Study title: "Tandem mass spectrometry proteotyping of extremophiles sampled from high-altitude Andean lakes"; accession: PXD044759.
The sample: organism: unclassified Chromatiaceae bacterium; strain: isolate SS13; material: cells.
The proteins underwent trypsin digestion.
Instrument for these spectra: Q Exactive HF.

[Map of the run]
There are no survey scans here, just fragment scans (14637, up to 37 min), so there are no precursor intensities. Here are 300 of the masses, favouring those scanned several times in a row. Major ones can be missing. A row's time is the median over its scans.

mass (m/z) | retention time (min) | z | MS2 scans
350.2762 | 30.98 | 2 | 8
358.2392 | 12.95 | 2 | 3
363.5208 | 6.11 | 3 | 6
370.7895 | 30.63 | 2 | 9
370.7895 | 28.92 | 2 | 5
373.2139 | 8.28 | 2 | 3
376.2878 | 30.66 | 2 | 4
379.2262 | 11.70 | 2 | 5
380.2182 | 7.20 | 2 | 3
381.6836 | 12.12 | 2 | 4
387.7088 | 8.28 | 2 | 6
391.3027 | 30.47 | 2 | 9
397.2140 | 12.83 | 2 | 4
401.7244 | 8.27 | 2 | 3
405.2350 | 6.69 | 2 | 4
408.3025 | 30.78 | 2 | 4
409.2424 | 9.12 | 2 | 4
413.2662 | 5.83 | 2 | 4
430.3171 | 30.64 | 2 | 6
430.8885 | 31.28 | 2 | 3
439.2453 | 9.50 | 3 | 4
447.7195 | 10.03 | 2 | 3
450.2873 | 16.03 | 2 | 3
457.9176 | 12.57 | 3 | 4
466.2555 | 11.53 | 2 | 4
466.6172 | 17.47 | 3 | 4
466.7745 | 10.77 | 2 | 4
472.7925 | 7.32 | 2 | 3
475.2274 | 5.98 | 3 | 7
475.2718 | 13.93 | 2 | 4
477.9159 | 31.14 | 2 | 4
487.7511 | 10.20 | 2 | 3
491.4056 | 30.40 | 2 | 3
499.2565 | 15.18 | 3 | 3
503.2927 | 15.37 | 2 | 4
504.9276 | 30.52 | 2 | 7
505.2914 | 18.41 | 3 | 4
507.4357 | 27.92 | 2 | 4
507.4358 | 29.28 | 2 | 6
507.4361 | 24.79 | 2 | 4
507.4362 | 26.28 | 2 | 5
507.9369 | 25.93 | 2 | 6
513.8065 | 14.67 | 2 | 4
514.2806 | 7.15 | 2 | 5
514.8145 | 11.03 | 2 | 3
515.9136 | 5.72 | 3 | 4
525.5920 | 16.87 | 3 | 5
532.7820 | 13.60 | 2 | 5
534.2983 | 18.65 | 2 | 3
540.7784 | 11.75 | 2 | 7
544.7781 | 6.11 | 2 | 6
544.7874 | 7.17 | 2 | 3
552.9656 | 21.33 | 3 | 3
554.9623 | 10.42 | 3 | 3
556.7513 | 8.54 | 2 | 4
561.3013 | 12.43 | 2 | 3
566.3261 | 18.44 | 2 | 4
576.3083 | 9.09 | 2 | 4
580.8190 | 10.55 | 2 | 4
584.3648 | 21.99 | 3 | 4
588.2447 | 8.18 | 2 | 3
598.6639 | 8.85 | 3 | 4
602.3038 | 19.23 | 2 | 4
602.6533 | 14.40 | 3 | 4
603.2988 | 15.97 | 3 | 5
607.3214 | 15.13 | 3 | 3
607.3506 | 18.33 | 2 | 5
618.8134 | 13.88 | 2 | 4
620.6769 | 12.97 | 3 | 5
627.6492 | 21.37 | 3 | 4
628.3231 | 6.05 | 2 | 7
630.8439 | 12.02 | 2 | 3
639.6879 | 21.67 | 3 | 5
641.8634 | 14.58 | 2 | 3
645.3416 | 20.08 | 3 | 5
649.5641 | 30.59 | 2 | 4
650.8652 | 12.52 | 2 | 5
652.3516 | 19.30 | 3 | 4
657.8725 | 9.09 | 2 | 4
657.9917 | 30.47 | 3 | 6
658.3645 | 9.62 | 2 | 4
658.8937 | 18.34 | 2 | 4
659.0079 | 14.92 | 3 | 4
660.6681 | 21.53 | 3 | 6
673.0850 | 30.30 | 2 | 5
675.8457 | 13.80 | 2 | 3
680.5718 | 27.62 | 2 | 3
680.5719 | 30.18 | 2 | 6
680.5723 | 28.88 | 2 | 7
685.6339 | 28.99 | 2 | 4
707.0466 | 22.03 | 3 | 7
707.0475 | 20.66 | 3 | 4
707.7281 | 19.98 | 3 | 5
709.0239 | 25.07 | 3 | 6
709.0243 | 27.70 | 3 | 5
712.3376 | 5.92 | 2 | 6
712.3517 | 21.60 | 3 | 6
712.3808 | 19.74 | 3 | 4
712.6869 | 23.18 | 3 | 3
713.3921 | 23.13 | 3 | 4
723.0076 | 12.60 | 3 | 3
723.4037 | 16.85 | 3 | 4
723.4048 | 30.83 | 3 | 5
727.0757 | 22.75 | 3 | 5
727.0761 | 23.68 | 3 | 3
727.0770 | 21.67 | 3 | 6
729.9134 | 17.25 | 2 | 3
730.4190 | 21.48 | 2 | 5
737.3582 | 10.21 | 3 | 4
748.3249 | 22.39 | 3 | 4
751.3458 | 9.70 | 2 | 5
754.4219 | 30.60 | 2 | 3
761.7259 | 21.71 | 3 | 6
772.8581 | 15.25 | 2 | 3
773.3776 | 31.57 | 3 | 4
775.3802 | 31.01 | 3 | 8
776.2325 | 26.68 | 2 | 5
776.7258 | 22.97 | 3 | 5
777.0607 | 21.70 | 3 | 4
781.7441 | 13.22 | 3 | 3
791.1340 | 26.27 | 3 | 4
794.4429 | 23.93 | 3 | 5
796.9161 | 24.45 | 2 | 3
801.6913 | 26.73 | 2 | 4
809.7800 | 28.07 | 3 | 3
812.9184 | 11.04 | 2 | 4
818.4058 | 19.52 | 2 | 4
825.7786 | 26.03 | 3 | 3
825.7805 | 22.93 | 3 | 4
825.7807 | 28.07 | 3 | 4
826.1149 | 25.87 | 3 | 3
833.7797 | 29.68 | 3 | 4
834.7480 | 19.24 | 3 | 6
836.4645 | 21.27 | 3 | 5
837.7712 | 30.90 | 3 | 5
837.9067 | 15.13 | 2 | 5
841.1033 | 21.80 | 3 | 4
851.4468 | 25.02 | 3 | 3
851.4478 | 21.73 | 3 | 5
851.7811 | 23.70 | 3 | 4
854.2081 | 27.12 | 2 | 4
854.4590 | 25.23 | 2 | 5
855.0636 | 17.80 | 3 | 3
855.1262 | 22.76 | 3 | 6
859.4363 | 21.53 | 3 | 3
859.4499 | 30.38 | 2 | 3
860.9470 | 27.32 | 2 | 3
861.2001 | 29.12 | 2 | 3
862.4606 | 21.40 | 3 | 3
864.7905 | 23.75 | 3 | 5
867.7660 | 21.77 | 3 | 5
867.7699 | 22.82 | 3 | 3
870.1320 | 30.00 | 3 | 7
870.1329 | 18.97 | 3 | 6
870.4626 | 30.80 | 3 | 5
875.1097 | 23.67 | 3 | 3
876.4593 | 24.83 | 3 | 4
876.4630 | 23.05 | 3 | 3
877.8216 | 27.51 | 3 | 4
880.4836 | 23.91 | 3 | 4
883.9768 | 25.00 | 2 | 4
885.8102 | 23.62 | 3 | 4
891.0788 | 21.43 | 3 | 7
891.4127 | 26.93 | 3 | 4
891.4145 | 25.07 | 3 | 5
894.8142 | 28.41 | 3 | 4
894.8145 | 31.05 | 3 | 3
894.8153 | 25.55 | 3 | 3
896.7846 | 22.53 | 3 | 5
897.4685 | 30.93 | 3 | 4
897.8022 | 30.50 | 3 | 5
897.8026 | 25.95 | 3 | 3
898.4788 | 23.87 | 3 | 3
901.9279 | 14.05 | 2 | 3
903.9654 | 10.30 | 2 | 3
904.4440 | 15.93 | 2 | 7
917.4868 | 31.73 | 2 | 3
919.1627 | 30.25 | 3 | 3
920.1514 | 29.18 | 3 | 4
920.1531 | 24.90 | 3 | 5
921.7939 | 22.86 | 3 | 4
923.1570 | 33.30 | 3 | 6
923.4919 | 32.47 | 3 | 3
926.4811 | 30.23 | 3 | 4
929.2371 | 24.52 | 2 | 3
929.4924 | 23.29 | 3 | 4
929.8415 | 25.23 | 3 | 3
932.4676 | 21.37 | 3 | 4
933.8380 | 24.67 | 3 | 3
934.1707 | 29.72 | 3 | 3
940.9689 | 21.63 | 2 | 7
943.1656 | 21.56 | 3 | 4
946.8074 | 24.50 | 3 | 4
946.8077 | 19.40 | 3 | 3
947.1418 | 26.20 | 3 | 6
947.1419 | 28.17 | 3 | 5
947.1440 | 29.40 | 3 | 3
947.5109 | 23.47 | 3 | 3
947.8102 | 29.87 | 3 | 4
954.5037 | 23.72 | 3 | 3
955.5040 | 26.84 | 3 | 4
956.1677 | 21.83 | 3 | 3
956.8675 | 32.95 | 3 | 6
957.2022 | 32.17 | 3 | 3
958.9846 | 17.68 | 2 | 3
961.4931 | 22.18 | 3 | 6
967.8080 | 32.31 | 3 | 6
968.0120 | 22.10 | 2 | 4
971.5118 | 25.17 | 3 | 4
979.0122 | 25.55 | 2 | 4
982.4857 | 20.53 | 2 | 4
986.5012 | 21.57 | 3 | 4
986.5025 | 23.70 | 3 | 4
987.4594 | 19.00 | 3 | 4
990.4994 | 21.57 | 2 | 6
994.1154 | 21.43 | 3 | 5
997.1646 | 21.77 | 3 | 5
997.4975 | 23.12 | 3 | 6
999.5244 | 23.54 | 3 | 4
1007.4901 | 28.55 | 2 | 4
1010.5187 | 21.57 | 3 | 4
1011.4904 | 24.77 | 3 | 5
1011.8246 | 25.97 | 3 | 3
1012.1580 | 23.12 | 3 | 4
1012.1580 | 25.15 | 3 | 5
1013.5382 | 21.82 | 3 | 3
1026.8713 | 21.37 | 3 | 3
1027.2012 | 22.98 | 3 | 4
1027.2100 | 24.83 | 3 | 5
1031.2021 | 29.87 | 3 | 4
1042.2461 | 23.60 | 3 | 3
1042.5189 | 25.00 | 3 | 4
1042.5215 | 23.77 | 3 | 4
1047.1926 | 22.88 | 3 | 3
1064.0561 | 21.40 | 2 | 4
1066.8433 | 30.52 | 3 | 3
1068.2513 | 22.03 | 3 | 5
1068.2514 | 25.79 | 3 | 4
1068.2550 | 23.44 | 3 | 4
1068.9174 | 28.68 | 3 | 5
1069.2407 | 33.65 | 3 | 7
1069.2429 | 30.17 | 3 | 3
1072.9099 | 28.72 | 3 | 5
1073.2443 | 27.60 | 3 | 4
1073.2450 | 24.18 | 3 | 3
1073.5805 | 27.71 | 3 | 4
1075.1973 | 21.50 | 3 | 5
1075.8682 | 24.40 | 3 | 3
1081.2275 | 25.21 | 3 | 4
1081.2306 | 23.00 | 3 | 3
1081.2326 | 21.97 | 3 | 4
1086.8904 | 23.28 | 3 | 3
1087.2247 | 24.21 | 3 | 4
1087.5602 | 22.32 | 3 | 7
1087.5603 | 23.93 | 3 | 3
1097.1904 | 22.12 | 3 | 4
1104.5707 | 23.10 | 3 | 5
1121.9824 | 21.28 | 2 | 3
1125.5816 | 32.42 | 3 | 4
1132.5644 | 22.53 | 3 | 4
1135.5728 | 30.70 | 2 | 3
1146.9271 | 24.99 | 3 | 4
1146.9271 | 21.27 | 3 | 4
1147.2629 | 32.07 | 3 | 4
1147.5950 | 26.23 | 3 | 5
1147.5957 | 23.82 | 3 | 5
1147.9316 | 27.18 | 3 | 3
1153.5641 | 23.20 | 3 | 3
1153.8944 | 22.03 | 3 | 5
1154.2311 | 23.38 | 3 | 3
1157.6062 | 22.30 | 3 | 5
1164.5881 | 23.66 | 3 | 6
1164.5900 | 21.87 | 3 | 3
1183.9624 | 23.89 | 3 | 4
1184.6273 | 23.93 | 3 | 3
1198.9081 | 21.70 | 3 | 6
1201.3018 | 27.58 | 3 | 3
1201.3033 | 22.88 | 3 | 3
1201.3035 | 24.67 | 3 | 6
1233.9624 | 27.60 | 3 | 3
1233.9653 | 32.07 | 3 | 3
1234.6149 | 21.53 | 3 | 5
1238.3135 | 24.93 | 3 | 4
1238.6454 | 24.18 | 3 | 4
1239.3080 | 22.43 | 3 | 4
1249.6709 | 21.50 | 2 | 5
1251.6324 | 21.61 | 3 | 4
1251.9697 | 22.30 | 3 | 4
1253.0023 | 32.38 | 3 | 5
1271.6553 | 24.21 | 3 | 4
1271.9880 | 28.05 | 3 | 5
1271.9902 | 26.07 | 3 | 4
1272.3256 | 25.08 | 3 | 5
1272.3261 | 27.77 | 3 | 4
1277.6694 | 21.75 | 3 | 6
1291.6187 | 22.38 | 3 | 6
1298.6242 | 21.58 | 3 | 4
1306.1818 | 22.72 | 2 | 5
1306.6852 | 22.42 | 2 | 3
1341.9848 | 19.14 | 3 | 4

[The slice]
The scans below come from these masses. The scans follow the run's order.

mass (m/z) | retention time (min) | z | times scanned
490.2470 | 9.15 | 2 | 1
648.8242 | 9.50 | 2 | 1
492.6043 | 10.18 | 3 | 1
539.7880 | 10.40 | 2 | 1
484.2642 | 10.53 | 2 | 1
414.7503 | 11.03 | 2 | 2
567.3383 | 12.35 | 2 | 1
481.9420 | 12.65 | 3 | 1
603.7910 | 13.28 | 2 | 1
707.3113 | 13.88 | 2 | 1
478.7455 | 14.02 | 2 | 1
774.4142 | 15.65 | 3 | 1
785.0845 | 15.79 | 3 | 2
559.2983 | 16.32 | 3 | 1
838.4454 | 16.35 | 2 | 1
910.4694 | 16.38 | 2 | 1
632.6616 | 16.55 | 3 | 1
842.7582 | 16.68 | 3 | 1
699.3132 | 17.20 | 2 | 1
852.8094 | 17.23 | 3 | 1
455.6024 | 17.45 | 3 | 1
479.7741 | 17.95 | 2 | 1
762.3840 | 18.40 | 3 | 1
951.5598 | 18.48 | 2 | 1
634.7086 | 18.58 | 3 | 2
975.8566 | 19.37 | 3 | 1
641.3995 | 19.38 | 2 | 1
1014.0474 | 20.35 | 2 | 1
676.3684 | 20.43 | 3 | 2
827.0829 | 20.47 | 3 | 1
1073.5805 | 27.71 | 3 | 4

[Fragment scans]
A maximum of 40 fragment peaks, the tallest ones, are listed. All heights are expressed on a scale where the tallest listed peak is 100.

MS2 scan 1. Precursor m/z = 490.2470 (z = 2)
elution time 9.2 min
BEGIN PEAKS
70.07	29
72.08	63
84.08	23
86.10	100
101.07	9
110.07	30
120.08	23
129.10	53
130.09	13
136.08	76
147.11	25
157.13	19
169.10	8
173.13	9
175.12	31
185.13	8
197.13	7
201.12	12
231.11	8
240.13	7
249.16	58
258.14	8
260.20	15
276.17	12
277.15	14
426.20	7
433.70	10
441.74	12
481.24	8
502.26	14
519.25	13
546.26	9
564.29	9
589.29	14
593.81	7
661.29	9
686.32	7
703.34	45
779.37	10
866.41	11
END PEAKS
Explained peaks:
y1: 175.12
y2: 276.17
y4: 502.26
y5: 589.29
y6: 703.34
b2: 277.15
b6-H2O: 686.32
a2: 249.16
parent-H2O++: 481.24
imm(P): 70.07
imm(L/I): 86.10
imm(Y): 136.08
Call: YLNSPETR - highly likely, 85%

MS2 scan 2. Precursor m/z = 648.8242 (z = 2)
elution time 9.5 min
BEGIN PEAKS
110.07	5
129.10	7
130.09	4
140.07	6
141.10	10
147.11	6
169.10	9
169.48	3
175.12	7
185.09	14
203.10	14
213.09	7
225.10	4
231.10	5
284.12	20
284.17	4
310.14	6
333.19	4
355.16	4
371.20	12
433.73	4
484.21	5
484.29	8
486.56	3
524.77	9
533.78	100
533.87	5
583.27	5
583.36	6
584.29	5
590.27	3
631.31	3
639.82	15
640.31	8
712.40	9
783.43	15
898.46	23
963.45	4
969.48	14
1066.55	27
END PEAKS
Explained peaks:
y1: 147.11
y2: 284.17
y3: 371.20
y4: 484.29
y5: 583.36
y6: 712.40
y7: 783.43
y8: 898.46
y10: 1066.55
y10++: 533.78
b2: 231.10
y1-H2O: 129.10
y1-NH3: 130.09
y10-H2O++: 524.77
b2-H2O: 213.09
b3-H2O: 310.14
a2: 203.10
parent-H2O++: 639.82
parent-NH3++: 640.31
internal PA-CO: 141.10
internal PA: 169.10
internal SH: 225.10
internal PAD: 284.12
internal PADA: 355.16
internal PADAE: 484.21
imm(H): 110.07
Call: ETPADAEVISHK - almost certain, 99%

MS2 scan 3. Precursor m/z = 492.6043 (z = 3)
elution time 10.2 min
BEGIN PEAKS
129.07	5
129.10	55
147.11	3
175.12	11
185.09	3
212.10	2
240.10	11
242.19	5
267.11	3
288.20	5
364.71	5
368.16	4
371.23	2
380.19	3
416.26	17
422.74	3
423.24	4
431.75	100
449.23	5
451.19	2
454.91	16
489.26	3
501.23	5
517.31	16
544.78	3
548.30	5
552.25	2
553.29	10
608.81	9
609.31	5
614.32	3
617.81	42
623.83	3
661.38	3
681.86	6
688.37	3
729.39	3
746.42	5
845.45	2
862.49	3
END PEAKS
Explained peaks:
y1: 175.12
y7: 862.49
y7++: 431.75
y8++: 489.26
y9++: 553.29
y10++: 617.81
y11++: 681.86
y11+++: 454.91
b2: 242.19
b3: 371.23
b5: 614.32
y4-NH3: 548.30
y5-NH3: 661.38
y7-NH3: 845.45
y7-H2O++: 422.74
y7-NH3++: 423.24
y9-NH3++: 544.78
y10-H2O++: 608.81
internal PS: 185.09
internal KEQD: 501.23
Call: LKEQDPSLSFRR - almost certain, 99%

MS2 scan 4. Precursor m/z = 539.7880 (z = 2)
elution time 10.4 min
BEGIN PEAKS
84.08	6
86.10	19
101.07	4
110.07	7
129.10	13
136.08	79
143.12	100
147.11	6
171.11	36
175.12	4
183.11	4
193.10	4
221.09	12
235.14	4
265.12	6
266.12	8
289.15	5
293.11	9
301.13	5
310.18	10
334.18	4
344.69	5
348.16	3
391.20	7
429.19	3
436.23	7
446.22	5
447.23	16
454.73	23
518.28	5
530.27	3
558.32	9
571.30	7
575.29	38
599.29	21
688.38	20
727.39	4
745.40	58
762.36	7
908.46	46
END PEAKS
Explained peaks:
y1: 147.11
y2: 310.18
y3: 447.23
y6: 745.40
y7: 908.46
y7++: 454.73
b2: 171.11
b3: 334.18
y1-H2O: 129.10
y7-NH3++: 446.22
a2: 143.12
internal GY-CO: 193.10
internal GY: 221.09
internal HY: 301.13
internal IANH: 436.23
imm(K-NH3): 84.08
imm(L/I): 86.10
imm(H): 110.07
imm(Y): 136.08
Call: LGYIANHYK - more likely than not, 65%

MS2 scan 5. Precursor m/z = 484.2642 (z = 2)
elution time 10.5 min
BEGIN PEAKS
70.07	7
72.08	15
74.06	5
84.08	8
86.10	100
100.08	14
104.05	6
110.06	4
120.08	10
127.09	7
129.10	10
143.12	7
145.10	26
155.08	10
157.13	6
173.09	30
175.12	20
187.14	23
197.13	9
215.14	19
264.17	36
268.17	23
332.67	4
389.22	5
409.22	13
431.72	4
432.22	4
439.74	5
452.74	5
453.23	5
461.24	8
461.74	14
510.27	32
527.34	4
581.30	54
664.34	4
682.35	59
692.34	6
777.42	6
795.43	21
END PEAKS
Explained peaks:
y1: 175.12
y3: 409.22
y4: 510.27
y5: 581.30
y6: 682.35
y7: 795.43
b2: 173.09
y6-H2O: 664.34
y6-H2O++: 332.67
y7-H2O: 777.42
y7-H2O++: 389.22
y8-H2O++: 439.74
b2-H2O: 155.08
b3-H2O: 268.17
a2: 145.10
internal TL-CO: 187.14
internal TL-H2O: 197.13
internal TL: 215.14
imm(T): 74.06
imm(L/I): 86.10
Call: ATLTATYAR - almost certain, 99%

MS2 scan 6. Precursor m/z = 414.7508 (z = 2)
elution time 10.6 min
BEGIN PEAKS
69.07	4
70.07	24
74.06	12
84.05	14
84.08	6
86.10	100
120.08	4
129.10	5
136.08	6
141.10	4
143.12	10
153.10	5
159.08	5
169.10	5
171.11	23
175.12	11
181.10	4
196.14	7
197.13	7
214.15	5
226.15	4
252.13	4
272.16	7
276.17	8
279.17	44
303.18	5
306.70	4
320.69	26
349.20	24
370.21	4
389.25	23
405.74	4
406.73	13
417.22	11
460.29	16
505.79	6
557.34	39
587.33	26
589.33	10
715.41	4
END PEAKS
Explained peaks:
y1: 175.12
y2: 276.17
y3: 389.25
y4: 460.29
y5: 557.34
y5++: 279.17
y7: 715.41
b2: 171.11
b3: 272.16
y6-H2O++: 320.69
y7-H2O++: 349.20
b2-H2O: 153.10
a2: 143.12
internal PA-CO: 141.10
internal GT: 159.08
internal PA: 169.10
imm(P): 70.07
imm(T): 74.06
imm(L/I): 86.10
Call: LGTPAITR - about even, 50%; IGTPAITR - about even, 50%
These differ only by I and L, which have the same mass.

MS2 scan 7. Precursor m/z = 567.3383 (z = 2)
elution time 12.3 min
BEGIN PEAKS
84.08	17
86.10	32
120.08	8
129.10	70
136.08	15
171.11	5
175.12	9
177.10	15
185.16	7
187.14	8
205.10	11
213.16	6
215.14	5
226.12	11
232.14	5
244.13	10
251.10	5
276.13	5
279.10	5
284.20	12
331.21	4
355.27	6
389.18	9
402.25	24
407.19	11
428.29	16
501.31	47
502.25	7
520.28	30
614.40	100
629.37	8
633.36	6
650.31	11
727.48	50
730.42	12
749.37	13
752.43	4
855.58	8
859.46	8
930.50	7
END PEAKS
Explained peaks:
y1: 175.12
y2: 232.14
y3: 331.21
y4: 402.25
y5: 501.31
y6: 614.40
y7: 727.48
y8: 855.58
y8++: 428.29
b2: 279.10
b3: 407.19
b4: 520.28
b5: 633.36
b3-H2O: 389.18
a2: 251.10
internal VA: 171.11
internal LV-CO: 185.16
internal LV: 213.16
internal DK: 244.13
internal LVA: 284.20
internal KIL: 355.27
imm(K-NH3): 84.08
imm(L/I): 86.10
imm(Y): 136.08
Call: YDKILVAVGR - almost certain, 99%

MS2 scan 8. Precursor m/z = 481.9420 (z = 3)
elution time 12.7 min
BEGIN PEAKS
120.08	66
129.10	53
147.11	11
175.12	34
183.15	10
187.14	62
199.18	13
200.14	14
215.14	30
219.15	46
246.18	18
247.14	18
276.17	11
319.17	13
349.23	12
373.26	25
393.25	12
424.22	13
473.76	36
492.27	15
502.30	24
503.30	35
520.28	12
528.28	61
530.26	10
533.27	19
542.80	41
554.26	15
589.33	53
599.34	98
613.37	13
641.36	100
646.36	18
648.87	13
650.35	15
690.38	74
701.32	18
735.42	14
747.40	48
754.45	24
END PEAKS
Explained peaks: none
Call: no reliable match

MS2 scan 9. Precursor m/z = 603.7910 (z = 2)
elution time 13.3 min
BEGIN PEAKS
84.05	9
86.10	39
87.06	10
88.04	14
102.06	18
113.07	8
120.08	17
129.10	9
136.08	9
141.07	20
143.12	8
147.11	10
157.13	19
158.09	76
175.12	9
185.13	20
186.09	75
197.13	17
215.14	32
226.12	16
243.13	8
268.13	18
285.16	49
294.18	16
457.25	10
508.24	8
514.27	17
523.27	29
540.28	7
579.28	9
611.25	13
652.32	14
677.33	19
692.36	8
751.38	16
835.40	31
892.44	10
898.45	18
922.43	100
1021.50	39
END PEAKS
Explained peaks:
y1: 147.11
y2: 294.18
y3: 457.25
y4: 514.27
y5: 677.33
y7: 835.40
y8: 922.43
y9: 1021.50
b2: 186.09
b3: 285.16
y1-H2O: 129.10
b3-NH3: 268.13
a1: 87.06
a2: 158.09
imm(F): 120.08
imm(Y): 136.08
Call: NAVSGTYGYFK - almost certain, 99%

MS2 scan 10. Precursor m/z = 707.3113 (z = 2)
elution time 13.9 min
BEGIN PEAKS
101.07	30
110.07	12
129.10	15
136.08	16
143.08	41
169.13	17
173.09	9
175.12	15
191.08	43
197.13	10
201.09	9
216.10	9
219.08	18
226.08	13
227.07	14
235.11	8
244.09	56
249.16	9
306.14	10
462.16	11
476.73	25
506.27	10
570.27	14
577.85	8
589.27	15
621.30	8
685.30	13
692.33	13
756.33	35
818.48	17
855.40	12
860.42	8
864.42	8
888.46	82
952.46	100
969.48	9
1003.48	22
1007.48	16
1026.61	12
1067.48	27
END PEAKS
Explained peaks:
y1: 175.12
y4: 570.27
y5: 685.30
y6: 756.33
y7: 855.40
y8: 952.46
y8++: 476.73
y9: 1067.48
b2: 219.08
b4: 462.16
y4-CH4SO: 506.27
y5-CH4SO: 621.30
y6-CH4SO: 692.33
y8-CH4SO: 888.46
y9-CH4SO: 1003.48
y10-H2O++: 589.27
a2: 191.08
imm(Q): 101.07
Call: SMQDPVADM(ox)FTR - almost certain, 99%

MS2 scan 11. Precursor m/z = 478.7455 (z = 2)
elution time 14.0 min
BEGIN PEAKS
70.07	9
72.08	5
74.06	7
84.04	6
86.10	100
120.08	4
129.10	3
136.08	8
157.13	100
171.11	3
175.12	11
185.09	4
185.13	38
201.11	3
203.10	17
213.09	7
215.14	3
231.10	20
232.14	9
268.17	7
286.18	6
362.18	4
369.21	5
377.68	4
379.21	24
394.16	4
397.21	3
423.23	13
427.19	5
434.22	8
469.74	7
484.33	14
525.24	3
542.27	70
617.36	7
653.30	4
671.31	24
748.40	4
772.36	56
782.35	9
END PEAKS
Explained peaks:
y1: 175.12
y2: 232.14
y3: 379.21
y4: 542.27
y5: 671.31
y6: 772.36
b2: 185.13
b3: 286.18
y3-NH3: 362.18
y4-NH3: 525.24
y5-H2O: 653.30
y6-H2O++: 377.68
y7-H2O++: 434.22
b3-H2O: 268.17
b4-H2O: 397.21
a2: 157.13
parent-H2O++: 469.74
internal TE-CO: 203.10
internal TE-H2O: 213.09
internal LT: 215.14
internal TE: 231.10
internal TEY: 394.16
imm(T): 74.06
imm(E-H2O): 84.04
imm(L/I): 86.10
imm(F): 120.08
imm(Y): 136.08
Call: ALTEYFGR - almost certain, 99%

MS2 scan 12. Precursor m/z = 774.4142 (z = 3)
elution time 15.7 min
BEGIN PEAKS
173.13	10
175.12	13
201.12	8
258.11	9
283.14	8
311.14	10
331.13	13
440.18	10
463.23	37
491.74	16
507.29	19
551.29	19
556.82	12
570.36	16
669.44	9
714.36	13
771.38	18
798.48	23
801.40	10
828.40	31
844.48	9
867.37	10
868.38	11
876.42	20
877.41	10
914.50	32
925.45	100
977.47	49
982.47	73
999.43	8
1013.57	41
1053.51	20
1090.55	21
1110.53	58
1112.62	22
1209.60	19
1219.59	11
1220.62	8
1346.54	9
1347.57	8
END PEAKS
Explained peaks:
y1: 175.12
y5: 551.29
y6: 714.36
y7: 771.38
y8: 828.40
y9: 925.45
y9++: 463.23
y10: 982.47
y10++: 491.74
y11: 1053.51
y12: 1110.53
b3: 331.13
b7: 801.40
internal GAGP: 283.14
Call: SNEIKTQVVVLGAGPGGYSAAFR - about even, 55%; SNEIKTQVVLVGAGPGGYSAAFR - about even, 40%
Two adjacent residues could be the other way round.

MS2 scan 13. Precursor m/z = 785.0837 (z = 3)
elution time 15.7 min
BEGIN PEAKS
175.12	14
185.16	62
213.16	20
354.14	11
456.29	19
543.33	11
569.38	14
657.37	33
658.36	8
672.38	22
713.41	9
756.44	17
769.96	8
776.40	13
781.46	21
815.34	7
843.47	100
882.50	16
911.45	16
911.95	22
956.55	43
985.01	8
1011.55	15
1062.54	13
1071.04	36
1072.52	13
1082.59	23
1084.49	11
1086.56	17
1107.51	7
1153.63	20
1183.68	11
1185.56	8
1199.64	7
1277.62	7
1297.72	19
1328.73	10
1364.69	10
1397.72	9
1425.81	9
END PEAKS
Explained peaks:
y1: 175.12
y4: 456.29
y5: 543.33
y6: 657.37
y7: 756.44
y8: 843.47
y9: 956.55
y11: 1183.68
y12: 1297.72
y13: 1425.81
y13++: 713.41
y14++: 769.96
y18++: 985.01
y20++: 1071.04
b2: 213.16
b8: 815.34
y20-NH3++: 1062.54
a2: 185.16
Call: IVGDDEADIKNNLISVNSPIAR - almost certain, 99%

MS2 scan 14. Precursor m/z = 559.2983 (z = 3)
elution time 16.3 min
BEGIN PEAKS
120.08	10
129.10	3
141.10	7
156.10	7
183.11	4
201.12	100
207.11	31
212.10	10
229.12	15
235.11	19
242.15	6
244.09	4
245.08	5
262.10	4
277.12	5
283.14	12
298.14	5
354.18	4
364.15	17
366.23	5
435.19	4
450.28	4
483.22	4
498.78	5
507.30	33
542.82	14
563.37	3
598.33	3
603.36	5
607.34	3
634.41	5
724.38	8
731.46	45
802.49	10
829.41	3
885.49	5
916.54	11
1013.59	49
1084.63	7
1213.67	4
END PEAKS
Explained peaks:
y3: 450.28
y4: 563.37
y5: 634.41
y6: 731.46
y6++: 366.23
y7: 802.49
y8: 916.54
y9: 1013.59
y9++: 507.30
y10: 1084.63
y10++: 542.82
y11: 1213.67
y11++: 607.34
b2: 229.12
y1-H2O: 129.10
y9-NH3++: 498.78
y11-H2O++: 598.33
b3-H2O: 298.14
a2: 201.12
internal SF-CO: 207.11
internal PN: 212.10
internal SF: 235.11
internal FE: 277.12
internal APN: 283.14
internal APNA: 354.18
internal SFE: 364.15
internal SFEA: 435.19
imm(F): 120.08
Call: DISFEAPNAPAIFRK - almost certain, 99%

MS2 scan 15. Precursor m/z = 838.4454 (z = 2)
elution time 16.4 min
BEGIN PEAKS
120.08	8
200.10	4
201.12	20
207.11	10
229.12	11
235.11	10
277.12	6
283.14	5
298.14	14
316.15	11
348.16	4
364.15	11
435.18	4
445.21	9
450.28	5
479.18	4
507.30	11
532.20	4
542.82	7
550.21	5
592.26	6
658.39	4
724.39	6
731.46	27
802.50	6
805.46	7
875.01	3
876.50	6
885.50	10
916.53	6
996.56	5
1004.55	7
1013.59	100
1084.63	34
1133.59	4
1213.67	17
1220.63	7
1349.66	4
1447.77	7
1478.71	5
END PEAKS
The same neutral mass as scan 14, at another charge and at about the same time. Shared peaks include that scan's y6, y7, y8, y9, y9++, y10, y10++ and y11.
Explained peaks:
y3: 450.28
y6: 731.46
y7: 802.50
y8: 916.53
y9: 1013.59
y9++: 507.30
y10: 1084.63
y10++: 542.82
y11: 1213.67
y13: 1447.77
y13++: 724.39
b2: 229.12
b3: 316.15
b5: 592.26
y9-NH3: 996.56
b3-H2O: 298.14
b4-H2O: 445.21
a2: 201.12
internal SF-CO: 207.11
internal SF: 235.11
internal FE: 277.12
internal APN: 283.14
internal FEA: 348.16
internal SFE: 364.15
imm(F): 120.08
Call: DISFEAPNAPAIFRK - almost certain, 99%

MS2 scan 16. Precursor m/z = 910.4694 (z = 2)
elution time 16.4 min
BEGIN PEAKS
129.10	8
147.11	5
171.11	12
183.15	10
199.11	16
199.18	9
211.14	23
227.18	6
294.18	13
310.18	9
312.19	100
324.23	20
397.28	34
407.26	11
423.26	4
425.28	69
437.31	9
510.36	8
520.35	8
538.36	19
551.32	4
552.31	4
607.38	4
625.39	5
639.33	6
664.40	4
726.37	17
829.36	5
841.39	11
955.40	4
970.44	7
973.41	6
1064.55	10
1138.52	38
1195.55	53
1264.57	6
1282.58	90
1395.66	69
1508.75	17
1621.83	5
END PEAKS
Explained peaks:
y1: 147.11
y2: 310.18
y3: 423.26
y4: 552.31
y5: 639.33
y6: 726.37
y7: 841.39
y8: 970.44
y10: 1138.52
y11: 1195.55
y12: 1282.58
y13: 1395.66
y14: 1508.75
y15: 1621.83
b2: 199.11
b3: 312.19
b4: 425.28
b5: 538.36
b6: 625.39
y1-H2O: 129.10
y12-H2O: 1264.57
b3-H2O: 294.18
b4-H2O: 407.26
b5-H2O: 520.35
b6-H2O: 607.38
b7-H2O: 664.40
a2: 171.11
a4: 397.28
a5: 510.36
internal PL-CO: 183.15
internal LI-CO: 199.18
internal PL: 211.14
internal LI: 227.18
internal PLI: 324.23
internal PLII: 437.31
Call: TPLIISGPAEDSSELYK - almost certain, 99%

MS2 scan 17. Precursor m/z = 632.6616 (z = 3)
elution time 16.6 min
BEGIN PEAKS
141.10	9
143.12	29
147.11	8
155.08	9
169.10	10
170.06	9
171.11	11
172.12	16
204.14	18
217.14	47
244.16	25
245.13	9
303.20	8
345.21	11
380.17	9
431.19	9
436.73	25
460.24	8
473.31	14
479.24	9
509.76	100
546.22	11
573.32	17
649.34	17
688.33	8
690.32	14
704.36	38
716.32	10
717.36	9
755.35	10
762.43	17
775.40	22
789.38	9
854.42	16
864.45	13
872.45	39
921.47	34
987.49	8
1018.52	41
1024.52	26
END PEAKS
Explained peaks:
y1: 147.11
y2: 244.16
y3: 345.21
y4: 460.24
y5: 573.32
y6: 704.36
y7: 775.40
y8: 872.45
y8++: 436.73
y9: 987.49
b2: 171.11
b7: 649.34
b8: 762.43
b10: 1024.52
a2: 143.12
internal PA-CO: 141.10
internal PA: 169.10
internal ML-CO: 217.14
internal ML: 245.13
internal GNHA: 380.17
internal FDPA: 431.19
Call: GLVGNHAIFDPAMLDTPK - almost certain, 99%

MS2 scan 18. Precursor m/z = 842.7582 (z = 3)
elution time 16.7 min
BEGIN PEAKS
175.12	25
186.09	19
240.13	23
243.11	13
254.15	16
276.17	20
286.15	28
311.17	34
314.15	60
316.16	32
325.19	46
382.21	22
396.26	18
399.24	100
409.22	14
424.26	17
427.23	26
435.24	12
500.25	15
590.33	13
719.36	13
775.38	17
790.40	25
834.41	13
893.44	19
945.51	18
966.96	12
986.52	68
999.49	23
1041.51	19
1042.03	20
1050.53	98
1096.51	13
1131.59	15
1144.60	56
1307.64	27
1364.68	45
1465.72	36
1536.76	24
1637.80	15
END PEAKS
Explained peaks:
y1: 175.12
y2: 276.17
y5: 590.33
y6: 719.36
y7: 790.40
y9: 986.52
y11: 1144.60
y12: 1307.64
y13: 1364.68
y14: 1465.72
y15: 1536.76
y20++: 1050.53
b3: 186.09
b5: 314.15
b6: 427.23
b18: 1637.80
y20-H2O++: 1041.51
y20-NH3++: 1042.03
b6-H2O: 409.22
a5: 286.15
a6: 399.24
internal GGAG: 243.11
internal PAF: 316.16
Call: AGGAGIPAFFTATGYGTPVAEGKETR - almost certain, 99%

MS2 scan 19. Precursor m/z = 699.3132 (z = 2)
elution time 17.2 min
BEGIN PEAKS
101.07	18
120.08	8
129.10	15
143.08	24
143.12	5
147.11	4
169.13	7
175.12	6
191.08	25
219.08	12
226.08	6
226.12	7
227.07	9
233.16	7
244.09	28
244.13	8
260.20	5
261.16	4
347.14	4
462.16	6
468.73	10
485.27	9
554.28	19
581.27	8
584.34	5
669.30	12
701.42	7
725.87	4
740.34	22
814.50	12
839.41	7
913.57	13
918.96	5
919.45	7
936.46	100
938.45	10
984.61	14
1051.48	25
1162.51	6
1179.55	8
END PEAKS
Against scan 10, this peptide measures about 16.00 Da lighter. The peaks in common include scan 10's b2, b4 and y1. Moved by the same mass: that scan's y4 to 554.28, y5 to 669.30, y6 to 740.34, y7 to 839.41, y8 to 936.46.
Explained peaks:
y1: 175.12
y4: 554.28
y5: 669.30
y6: 740.34
y7: 839.41
y8: 936.46
y8++: 468.73
y9: 1051.48
y10: 1179.55
b2: 219.08
b3: 347.14
b4: 462.16
y10-NH3: 1162.51
y10-H2O++: 581.27
a2: 191.08
internal QD: 244.09
imm(Q): 101.07
imm(F): 120.08
Call: SMQDPVADMFTR - almost certain, 99%
Probably mixed in: GIDKAVIAAVAELK, 2+, precursor 699.42. Ions: y1 147.11, y2 260.20, b5 485.27, b6 584.34, y7 701.42, y8 814.50, y9 913.57, y10 984.61

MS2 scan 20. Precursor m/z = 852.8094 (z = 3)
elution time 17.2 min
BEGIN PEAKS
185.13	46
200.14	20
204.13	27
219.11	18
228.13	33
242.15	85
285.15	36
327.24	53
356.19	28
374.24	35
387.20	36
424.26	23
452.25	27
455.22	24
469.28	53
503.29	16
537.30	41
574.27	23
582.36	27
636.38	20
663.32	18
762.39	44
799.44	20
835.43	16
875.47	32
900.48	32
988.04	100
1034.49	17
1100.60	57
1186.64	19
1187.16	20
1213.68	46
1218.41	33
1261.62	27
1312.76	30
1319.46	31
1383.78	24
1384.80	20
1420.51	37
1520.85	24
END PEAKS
Explained peaks:
y2: 204.13
y4: 374.24
y5: 537.30
y6: 636.38
y7: 799.44
y8: 900.48
y10: 1100.60
y11: 1213.68
y12: 1312.76
y13: 1383.78
y14: 1520.85
y18++: 988.04
y22++: 1186.64
b2: 185.13
b3: 242.15
b5: 469.28
b6: 582.36
b5-NH3: 452.25
internal IN-CO: 200.14
internal IN: 228.13
internal GIN: 285.15
internal AGIN: 356.19
internal PDNK: 455.22
internal PDNKHA: 663.32
Call: IAGINIPDNKHAVISLTYVYGIGK - almost certain, 99%

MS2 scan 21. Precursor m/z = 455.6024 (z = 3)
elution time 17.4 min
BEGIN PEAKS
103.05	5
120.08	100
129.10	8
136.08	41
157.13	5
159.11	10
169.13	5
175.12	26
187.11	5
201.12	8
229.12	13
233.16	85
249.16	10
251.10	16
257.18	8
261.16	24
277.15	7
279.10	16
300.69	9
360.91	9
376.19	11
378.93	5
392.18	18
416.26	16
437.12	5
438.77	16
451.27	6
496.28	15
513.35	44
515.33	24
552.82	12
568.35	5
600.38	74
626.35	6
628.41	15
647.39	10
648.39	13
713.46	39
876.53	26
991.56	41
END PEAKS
Explained peaks:
y1: 175.12
y4: 513.35
y4++: 257.18
y5: 600.38
y5++: 300.69
y6: 713.46
y7: 876.53
y7++: 438.77
y8: 991.56
y8++: 496.28
y9++: 552.82
y10++: 626.35
b2: 261.16
a2: 233.16
internal LS: 201.12
internal ID: 229.12
internal YL-CO: 249.16
internal DY-CO: 251.10
internal YL: 277.15
internal DY: 279.10
internal FID: 376.19
internal IDY: 392.18
imm(F): 120.08
imm(Y): 136.08
Call: LFIDYLSPLKR - almost certain, 99%

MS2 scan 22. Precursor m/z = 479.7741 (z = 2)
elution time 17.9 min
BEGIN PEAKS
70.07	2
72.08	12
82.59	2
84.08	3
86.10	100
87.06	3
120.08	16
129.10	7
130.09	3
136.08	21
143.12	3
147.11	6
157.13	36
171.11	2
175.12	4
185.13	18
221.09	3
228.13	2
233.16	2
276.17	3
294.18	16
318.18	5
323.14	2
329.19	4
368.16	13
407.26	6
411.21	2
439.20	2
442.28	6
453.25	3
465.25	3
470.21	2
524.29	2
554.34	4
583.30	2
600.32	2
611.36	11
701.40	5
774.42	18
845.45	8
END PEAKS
Explained peaks:
y1: 147.11
y2: 294.18
y3: 407.26
y4: 554.34
y5: 611.36
y6: 774.42
y7: 845.45
b2: 185.13
y1-H2O: 129.10
y1-NH3: 130.09
y2-H2O: 276.17
a2: 157.13
internal YG: 221.09
internal GFL: 318.18
internal YGF: 368.16
internal AYGF: 439.20
internal GFLF: 465.25
imm(K-NH3): 84.08
imm(L/I): 86.10
imm(F): 120.08
imm(Y): 136.08
Call: LAYGFLFK - almost certain, 99%

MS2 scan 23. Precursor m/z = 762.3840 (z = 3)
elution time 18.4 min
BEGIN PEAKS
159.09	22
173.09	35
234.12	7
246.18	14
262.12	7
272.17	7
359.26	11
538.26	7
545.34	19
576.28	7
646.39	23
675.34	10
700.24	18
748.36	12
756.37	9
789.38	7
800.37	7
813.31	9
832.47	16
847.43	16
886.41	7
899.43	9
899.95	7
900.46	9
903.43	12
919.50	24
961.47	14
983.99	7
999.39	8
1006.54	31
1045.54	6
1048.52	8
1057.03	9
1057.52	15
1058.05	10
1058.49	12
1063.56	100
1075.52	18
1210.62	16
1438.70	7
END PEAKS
Explained peaks:
y2: 246.18
y3: 359.26
y4: 545.34
y5: 646.39
y6: 832.47
y7: 919.50
y8: 1006.54
y9: 1063.56
y10: 1210.62
y12: 1438.70
y18++: 1057.03
b2: 173.09
b7: 748.36
b8: 847.43
b9: 961.47
b10: 1075.52
b10++: 538.26
y9-H2O: 1045.54
y18-NH3++: 1048.52
b10-NH3: 1058.49
internal FN-CO: 234.12
internal FN: 262.12
imm(W): 159.09
y18++ iso1: 1057.52
Call: TAFNDKAVNNFGSSWTWLVK - almost certain, 99%

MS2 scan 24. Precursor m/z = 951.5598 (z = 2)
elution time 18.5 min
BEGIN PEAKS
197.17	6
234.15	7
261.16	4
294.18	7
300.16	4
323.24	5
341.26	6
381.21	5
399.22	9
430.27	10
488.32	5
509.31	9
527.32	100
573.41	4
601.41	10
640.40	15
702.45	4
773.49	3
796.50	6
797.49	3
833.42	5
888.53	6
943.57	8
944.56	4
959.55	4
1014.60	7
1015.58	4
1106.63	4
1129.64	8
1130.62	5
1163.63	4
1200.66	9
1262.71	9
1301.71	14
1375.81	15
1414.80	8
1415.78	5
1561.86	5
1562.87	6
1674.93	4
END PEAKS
Explained peaks:
y2: 234.15
y4: 430.27
y5: 527.32
y6: 640.40
y8: 796.50
y9: 943.57
y10: 1014.60
y11: 1129.64
y12: 1200.66
y13: 1301.71
y14: 1414.80
y15: 1561.86
y16: 1674.93
b3: 341.26
b4: 488.32
b5: 601.41
b6: 702.45
b7: 773.49
b8: 888.53
b9: 959.55
b10: 1106.63
b11: 1163.63
b12: 1262.71
b13: 1375.81
y5-H2O: 509.31
b3-H2O: 323.24
a5: 573.41
internal IF: 261.16
internal PPV: 294.18
internal PPVS: 381.21
y15 iso1: 1562.87
Call: KVIFLTADAFGVLPPVSK - almost certain, 99%

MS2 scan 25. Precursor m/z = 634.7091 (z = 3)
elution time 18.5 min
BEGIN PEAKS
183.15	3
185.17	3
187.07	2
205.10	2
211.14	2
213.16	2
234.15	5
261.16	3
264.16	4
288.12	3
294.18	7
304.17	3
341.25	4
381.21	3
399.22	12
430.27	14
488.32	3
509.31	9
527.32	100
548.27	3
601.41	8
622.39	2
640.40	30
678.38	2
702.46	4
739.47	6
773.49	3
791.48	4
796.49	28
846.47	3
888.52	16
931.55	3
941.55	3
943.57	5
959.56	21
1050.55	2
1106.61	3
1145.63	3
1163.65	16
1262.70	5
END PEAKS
The same neutral mass as scan 24, at another charge and at about the same time. The peaks in common include that scan's b11, b12, y2, y4, y5, y6, y8 and y9.
Explained peaks:
y2: 234.15
y4: 430.27
y5: 527.32
y5++: 264.16
y6: 640.40
y7: 739.47
y8: 796.49
y9: 943.57
b3: 341.25
b4: 488.32
b5: 601.41
b6: 702.46
b7: 773.49
b8: 888.52
b9: 959.56
b11: 1163.65
b12: 1262.70
y5-H2O: 509.31
y6-H2O: 622.39
b2-NH3: 211.14
b9-H2O: 941.55
b11-H2O: 1145.63
internal VI-CO: 185.17
internal AD: 187.07
internal FG: 205.10
internal VI: 213.16
internal IF: 261.16
internal TAD: 288.12
internal PPV: 294.18
internal FGV: 304.17
internal PPVS: 381.21
Call: KVIFLTADAFGVLPPVSK - almost certain, 99%

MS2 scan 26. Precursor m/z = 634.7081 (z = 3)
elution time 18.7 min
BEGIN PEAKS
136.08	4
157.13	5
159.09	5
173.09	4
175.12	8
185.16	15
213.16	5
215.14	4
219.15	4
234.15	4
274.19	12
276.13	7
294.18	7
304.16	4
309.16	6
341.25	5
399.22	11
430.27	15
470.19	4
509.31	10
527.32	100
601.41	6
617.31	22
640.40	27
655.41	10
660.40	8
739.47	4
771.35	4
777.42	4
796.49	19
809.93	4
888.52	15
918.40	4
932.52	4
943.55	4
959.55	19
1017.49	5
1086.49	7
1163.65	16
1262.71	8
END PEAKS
The same neutral mass as scan 24, at another charge and at about the same time. The peaks in common include scan 24's b9, b11, b12, y2, y4, y5, y6 and y8.
Explained peaks:
y2: 234.15
y4: 430.27
y5: 527.32
y6: 640.40
y7: 739.47
y8: 796.49
b3: 341.25
b5: 601.41
b8: 888.52
b9: 959.55
b11: 1163.65
b12: 1262.71
y5-H2O: 509.31
internal TA: 173.09
internal VI-CO: 185.16
internal VI: 213.16
internal LT: 215.14
internal AFG: 276.13
internal PPV: 294.18
internal FGV: 304.16
Call: KVIFLTADAFGVLPPVSK - almost certain, 99%

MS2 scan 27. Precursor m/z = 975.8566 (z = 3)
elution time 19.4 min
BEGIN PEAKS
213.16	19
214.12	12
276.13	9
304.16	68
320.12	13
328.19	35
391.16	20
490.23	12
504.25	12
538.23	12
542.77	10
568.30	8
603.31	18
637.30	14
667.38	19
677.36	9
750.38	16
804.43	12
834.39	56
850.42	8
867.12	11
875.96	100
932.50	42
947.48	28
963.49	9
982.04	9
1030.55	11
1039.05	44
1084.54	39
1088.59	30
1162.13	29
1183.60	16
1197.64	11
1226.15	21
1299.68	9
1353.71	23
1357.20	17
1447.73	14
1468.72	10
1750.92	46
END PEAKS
Explained peaks:
y2: 304.16
y7: 834.39
y8: 947.48
y9: 1084.54
y9++: 542.77
y10: 1183.60
y12: 1353.71
y12++: 677.36
y13: 1468.72
y16: 1750.92
y16++: 875.96
y17++: 932.50
y18++: 982.04
y19++: 1039.05
y20++: 1088.59
y21++: 1162.13
y22++: 1197.64
y23++: 1226.15
y24++: 1299.68
y25++: 1357.20
b2: 213.16
b3: 328.19
b6: 603.31
b7: 750.38
b9: 963.49
y19-NH3++: 1030.55
internal VN: 214.12
internal FGA: 276.13
internal DFG: 320.12
internal DFGA: 391.16
internal PGKDGL: 568.30
Call: IVDFGAFVNVLPGKDGLVHISQISDER - almost certain, 99%

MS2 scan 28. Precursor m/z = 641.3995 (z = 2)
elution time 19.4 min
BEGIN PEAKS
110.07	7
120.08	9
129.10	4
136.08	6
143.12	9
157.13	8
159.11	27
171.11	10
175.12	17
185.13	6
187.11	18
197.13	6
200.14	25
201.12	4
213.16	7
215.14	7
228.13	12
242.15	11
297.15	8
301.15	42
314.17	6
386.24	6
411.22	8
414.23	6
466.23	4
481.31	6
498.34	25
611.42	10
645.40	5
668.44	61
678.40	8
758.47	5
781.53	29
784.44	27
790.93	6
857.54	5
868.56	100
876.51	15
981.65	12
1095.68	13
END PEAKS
Explained peaks:
y1: 175.12
y4: 498.34
y5: 611.42
y6: 668.44
y7: 781.53
y8: 868.56
y9: 981.65
y10: 1095.68
b2: 187.11
b3: 301.15
b4: 414.23
y4-NH3: 481.31
a2: 159.11
a4: 386.24
internal LG-CO: 143.12
internal LG: 171.11
internal NI-CO: 200.14
internal IS: 201.12
internal NI: 228.13
Call: SVNISLGLPLIR - almost certain, 99%

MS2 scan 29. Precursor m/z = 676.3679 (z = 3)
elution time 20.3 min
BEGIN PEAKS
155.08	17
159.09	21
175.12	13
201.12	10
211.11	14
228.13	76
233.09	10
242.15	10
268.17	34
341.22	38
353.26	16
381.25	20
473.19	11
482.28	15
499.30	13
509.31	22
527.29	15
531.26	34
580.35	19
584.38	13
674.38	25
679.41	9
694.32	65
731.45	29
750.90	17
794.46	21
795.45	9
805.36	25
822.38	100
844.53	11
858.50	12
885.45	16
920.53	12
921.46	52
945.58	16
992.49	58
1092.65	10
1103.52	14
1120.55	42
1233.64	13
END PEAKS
Explained peaks:
y1: 175.12
y4: 531.26
y5: 694.32
y6: 822.38
y7: 921.46
y8: 992.49
y9: 1120.55
y10: 1233.64
y13++: 750.90
b2: 228.13
b3: 341.22
b4: 527.29
b7: 794.46
y6-NH3: 805.36
y9-NH3: 1103.52
b2-NH3: 211.11
a4: 499.30
internal PG: 155.08
internal LQ: 242.15
internal PGL: 268.17
internal PGLL: 381.25
internal PGLLQ: 509.31
internal PGLLQA: 580.35
imm(W): 159.09
Call: LNLWPGLLQAVQYNQNR - almost certain, 99%

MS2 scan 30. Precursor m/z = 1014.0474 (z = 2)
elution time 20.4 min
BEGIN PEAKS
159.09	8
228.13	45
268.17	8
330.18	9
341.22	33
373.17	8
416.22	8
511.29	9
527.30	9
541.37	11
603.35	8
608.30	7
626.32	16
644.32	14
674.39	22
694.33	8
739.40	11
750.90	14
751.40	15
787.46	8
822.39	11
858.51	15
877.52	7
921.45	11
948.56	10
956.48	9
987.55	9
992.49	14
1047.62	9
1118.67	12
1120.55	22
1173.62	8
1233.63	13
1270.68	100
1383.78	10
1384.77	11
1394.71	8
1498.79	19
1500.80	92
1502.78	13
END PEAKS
The same neutral mass as scan 29, in a different charge state and at about the same time. Recurring here: scan 29's b4, y5, y6, y7, y8, y9, y10 and y13++.
Explained peaks:
y5: 694.33
y6: 822.39
y7: 921.45
y8: 992.49
y9: 1120.55
y10: 1233.63
y13: 1500.80
y13++: 750.90
b2: 228.13
b3: 341.22
b4: 527.30
internal PGL: 268.17
imm(W): 159.09
y13++ iso1: 751.40
Call: LNLWPGLLQAVQYNQNR - almost certain, 99%

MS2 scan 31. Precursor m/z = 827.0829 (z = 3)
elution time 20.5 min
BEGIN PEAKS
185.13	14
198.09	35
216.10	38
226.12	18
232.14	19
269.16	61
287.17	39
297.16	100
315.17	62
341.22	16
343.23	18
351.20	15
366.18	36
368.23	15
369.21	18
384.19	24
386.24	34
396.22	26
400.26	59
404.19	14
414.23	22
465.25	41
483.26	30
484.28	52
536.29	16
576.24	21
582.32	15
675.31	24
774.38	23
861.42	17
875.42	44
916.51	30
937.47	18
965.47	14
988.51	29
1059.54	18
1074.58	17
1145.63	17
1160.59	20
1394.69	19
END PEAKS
Explained peaks: none
Call: no reliable match

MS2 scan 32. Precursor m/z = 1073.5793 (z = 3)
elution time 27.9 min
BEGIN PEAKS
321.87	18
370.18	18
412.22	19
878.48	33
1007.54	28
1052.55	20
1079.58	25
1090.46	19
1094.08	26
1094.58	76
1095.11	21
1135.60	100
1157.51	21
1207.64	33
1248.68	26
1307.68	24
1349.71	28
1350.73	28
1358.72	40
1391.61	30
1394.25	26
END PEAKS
Explained peaks: none
Call: none found

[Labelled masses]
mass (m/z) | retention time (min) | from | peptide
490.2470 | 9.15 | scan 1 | YLNSPETR
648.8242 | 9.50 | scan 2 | ETPADAEVISHK
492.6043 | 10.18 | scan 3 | LKEQDPSLSFRR
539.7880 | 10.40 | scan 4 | LGYIANHYK (uncertain)
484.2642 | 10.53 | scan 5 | ATLTATYAR
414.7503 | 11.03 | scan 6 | LGTPAITR (I or L uncertain)
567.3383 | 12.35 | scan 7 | YDKILVAVGR
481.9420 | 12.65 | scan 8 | not assigned
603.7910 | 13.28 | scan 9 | NAVSGTYGYFK
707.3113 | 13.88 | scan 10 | SMQDPVADM(ox)FTR
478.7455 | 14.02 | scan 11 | ALTEYFGR
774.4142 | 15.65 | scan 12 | SNEIKTQVVVLGAGPGGYSAAFR (uncertain)
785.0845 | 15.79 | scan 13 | IVGDDEADIKNNLISVNSPIAR
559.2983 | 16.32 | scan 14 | DISFEAPNAPAIFRK
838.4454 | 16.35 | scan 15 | DISFEAPNAPAIFRK
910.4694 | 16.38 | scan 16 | TPLIISGPAEDSSELYK
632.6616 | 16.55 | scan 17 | GLVGNHAIFDPAMLDTPK
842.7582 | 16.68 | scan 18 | AGGAGIPAFFTATGYGTPVAEGKETR
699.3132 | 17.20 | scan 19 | SMQDPVADMFTR
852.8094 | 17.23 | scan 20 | IAGINIPDNKHAVISLTYVYGIGK
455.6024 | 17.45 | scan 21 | LFIDYLSPLKR
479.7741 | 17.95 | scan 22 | LAYGFLFK
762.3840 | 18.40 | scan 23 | TAFNDKAVNNFGSSWTWLVK
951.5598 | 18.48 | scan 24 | KVIFLTADAFGVLPPVSK
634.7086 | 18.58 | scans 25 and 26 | KVIFLTADAFGVLPPVSK
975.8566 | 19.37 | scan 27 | IVDFGAFVNVLPGKDGLVHISQISDER
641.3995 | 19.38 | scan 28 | SVNISLGLPLIR
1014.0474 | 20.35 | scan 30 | LNLWPGLLQAVQYNQNR
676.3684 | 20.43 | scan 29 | LNLWPGLLQAVQYNQNR
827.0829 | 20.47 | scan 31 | not assigned
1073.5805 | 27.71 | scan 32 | not assigned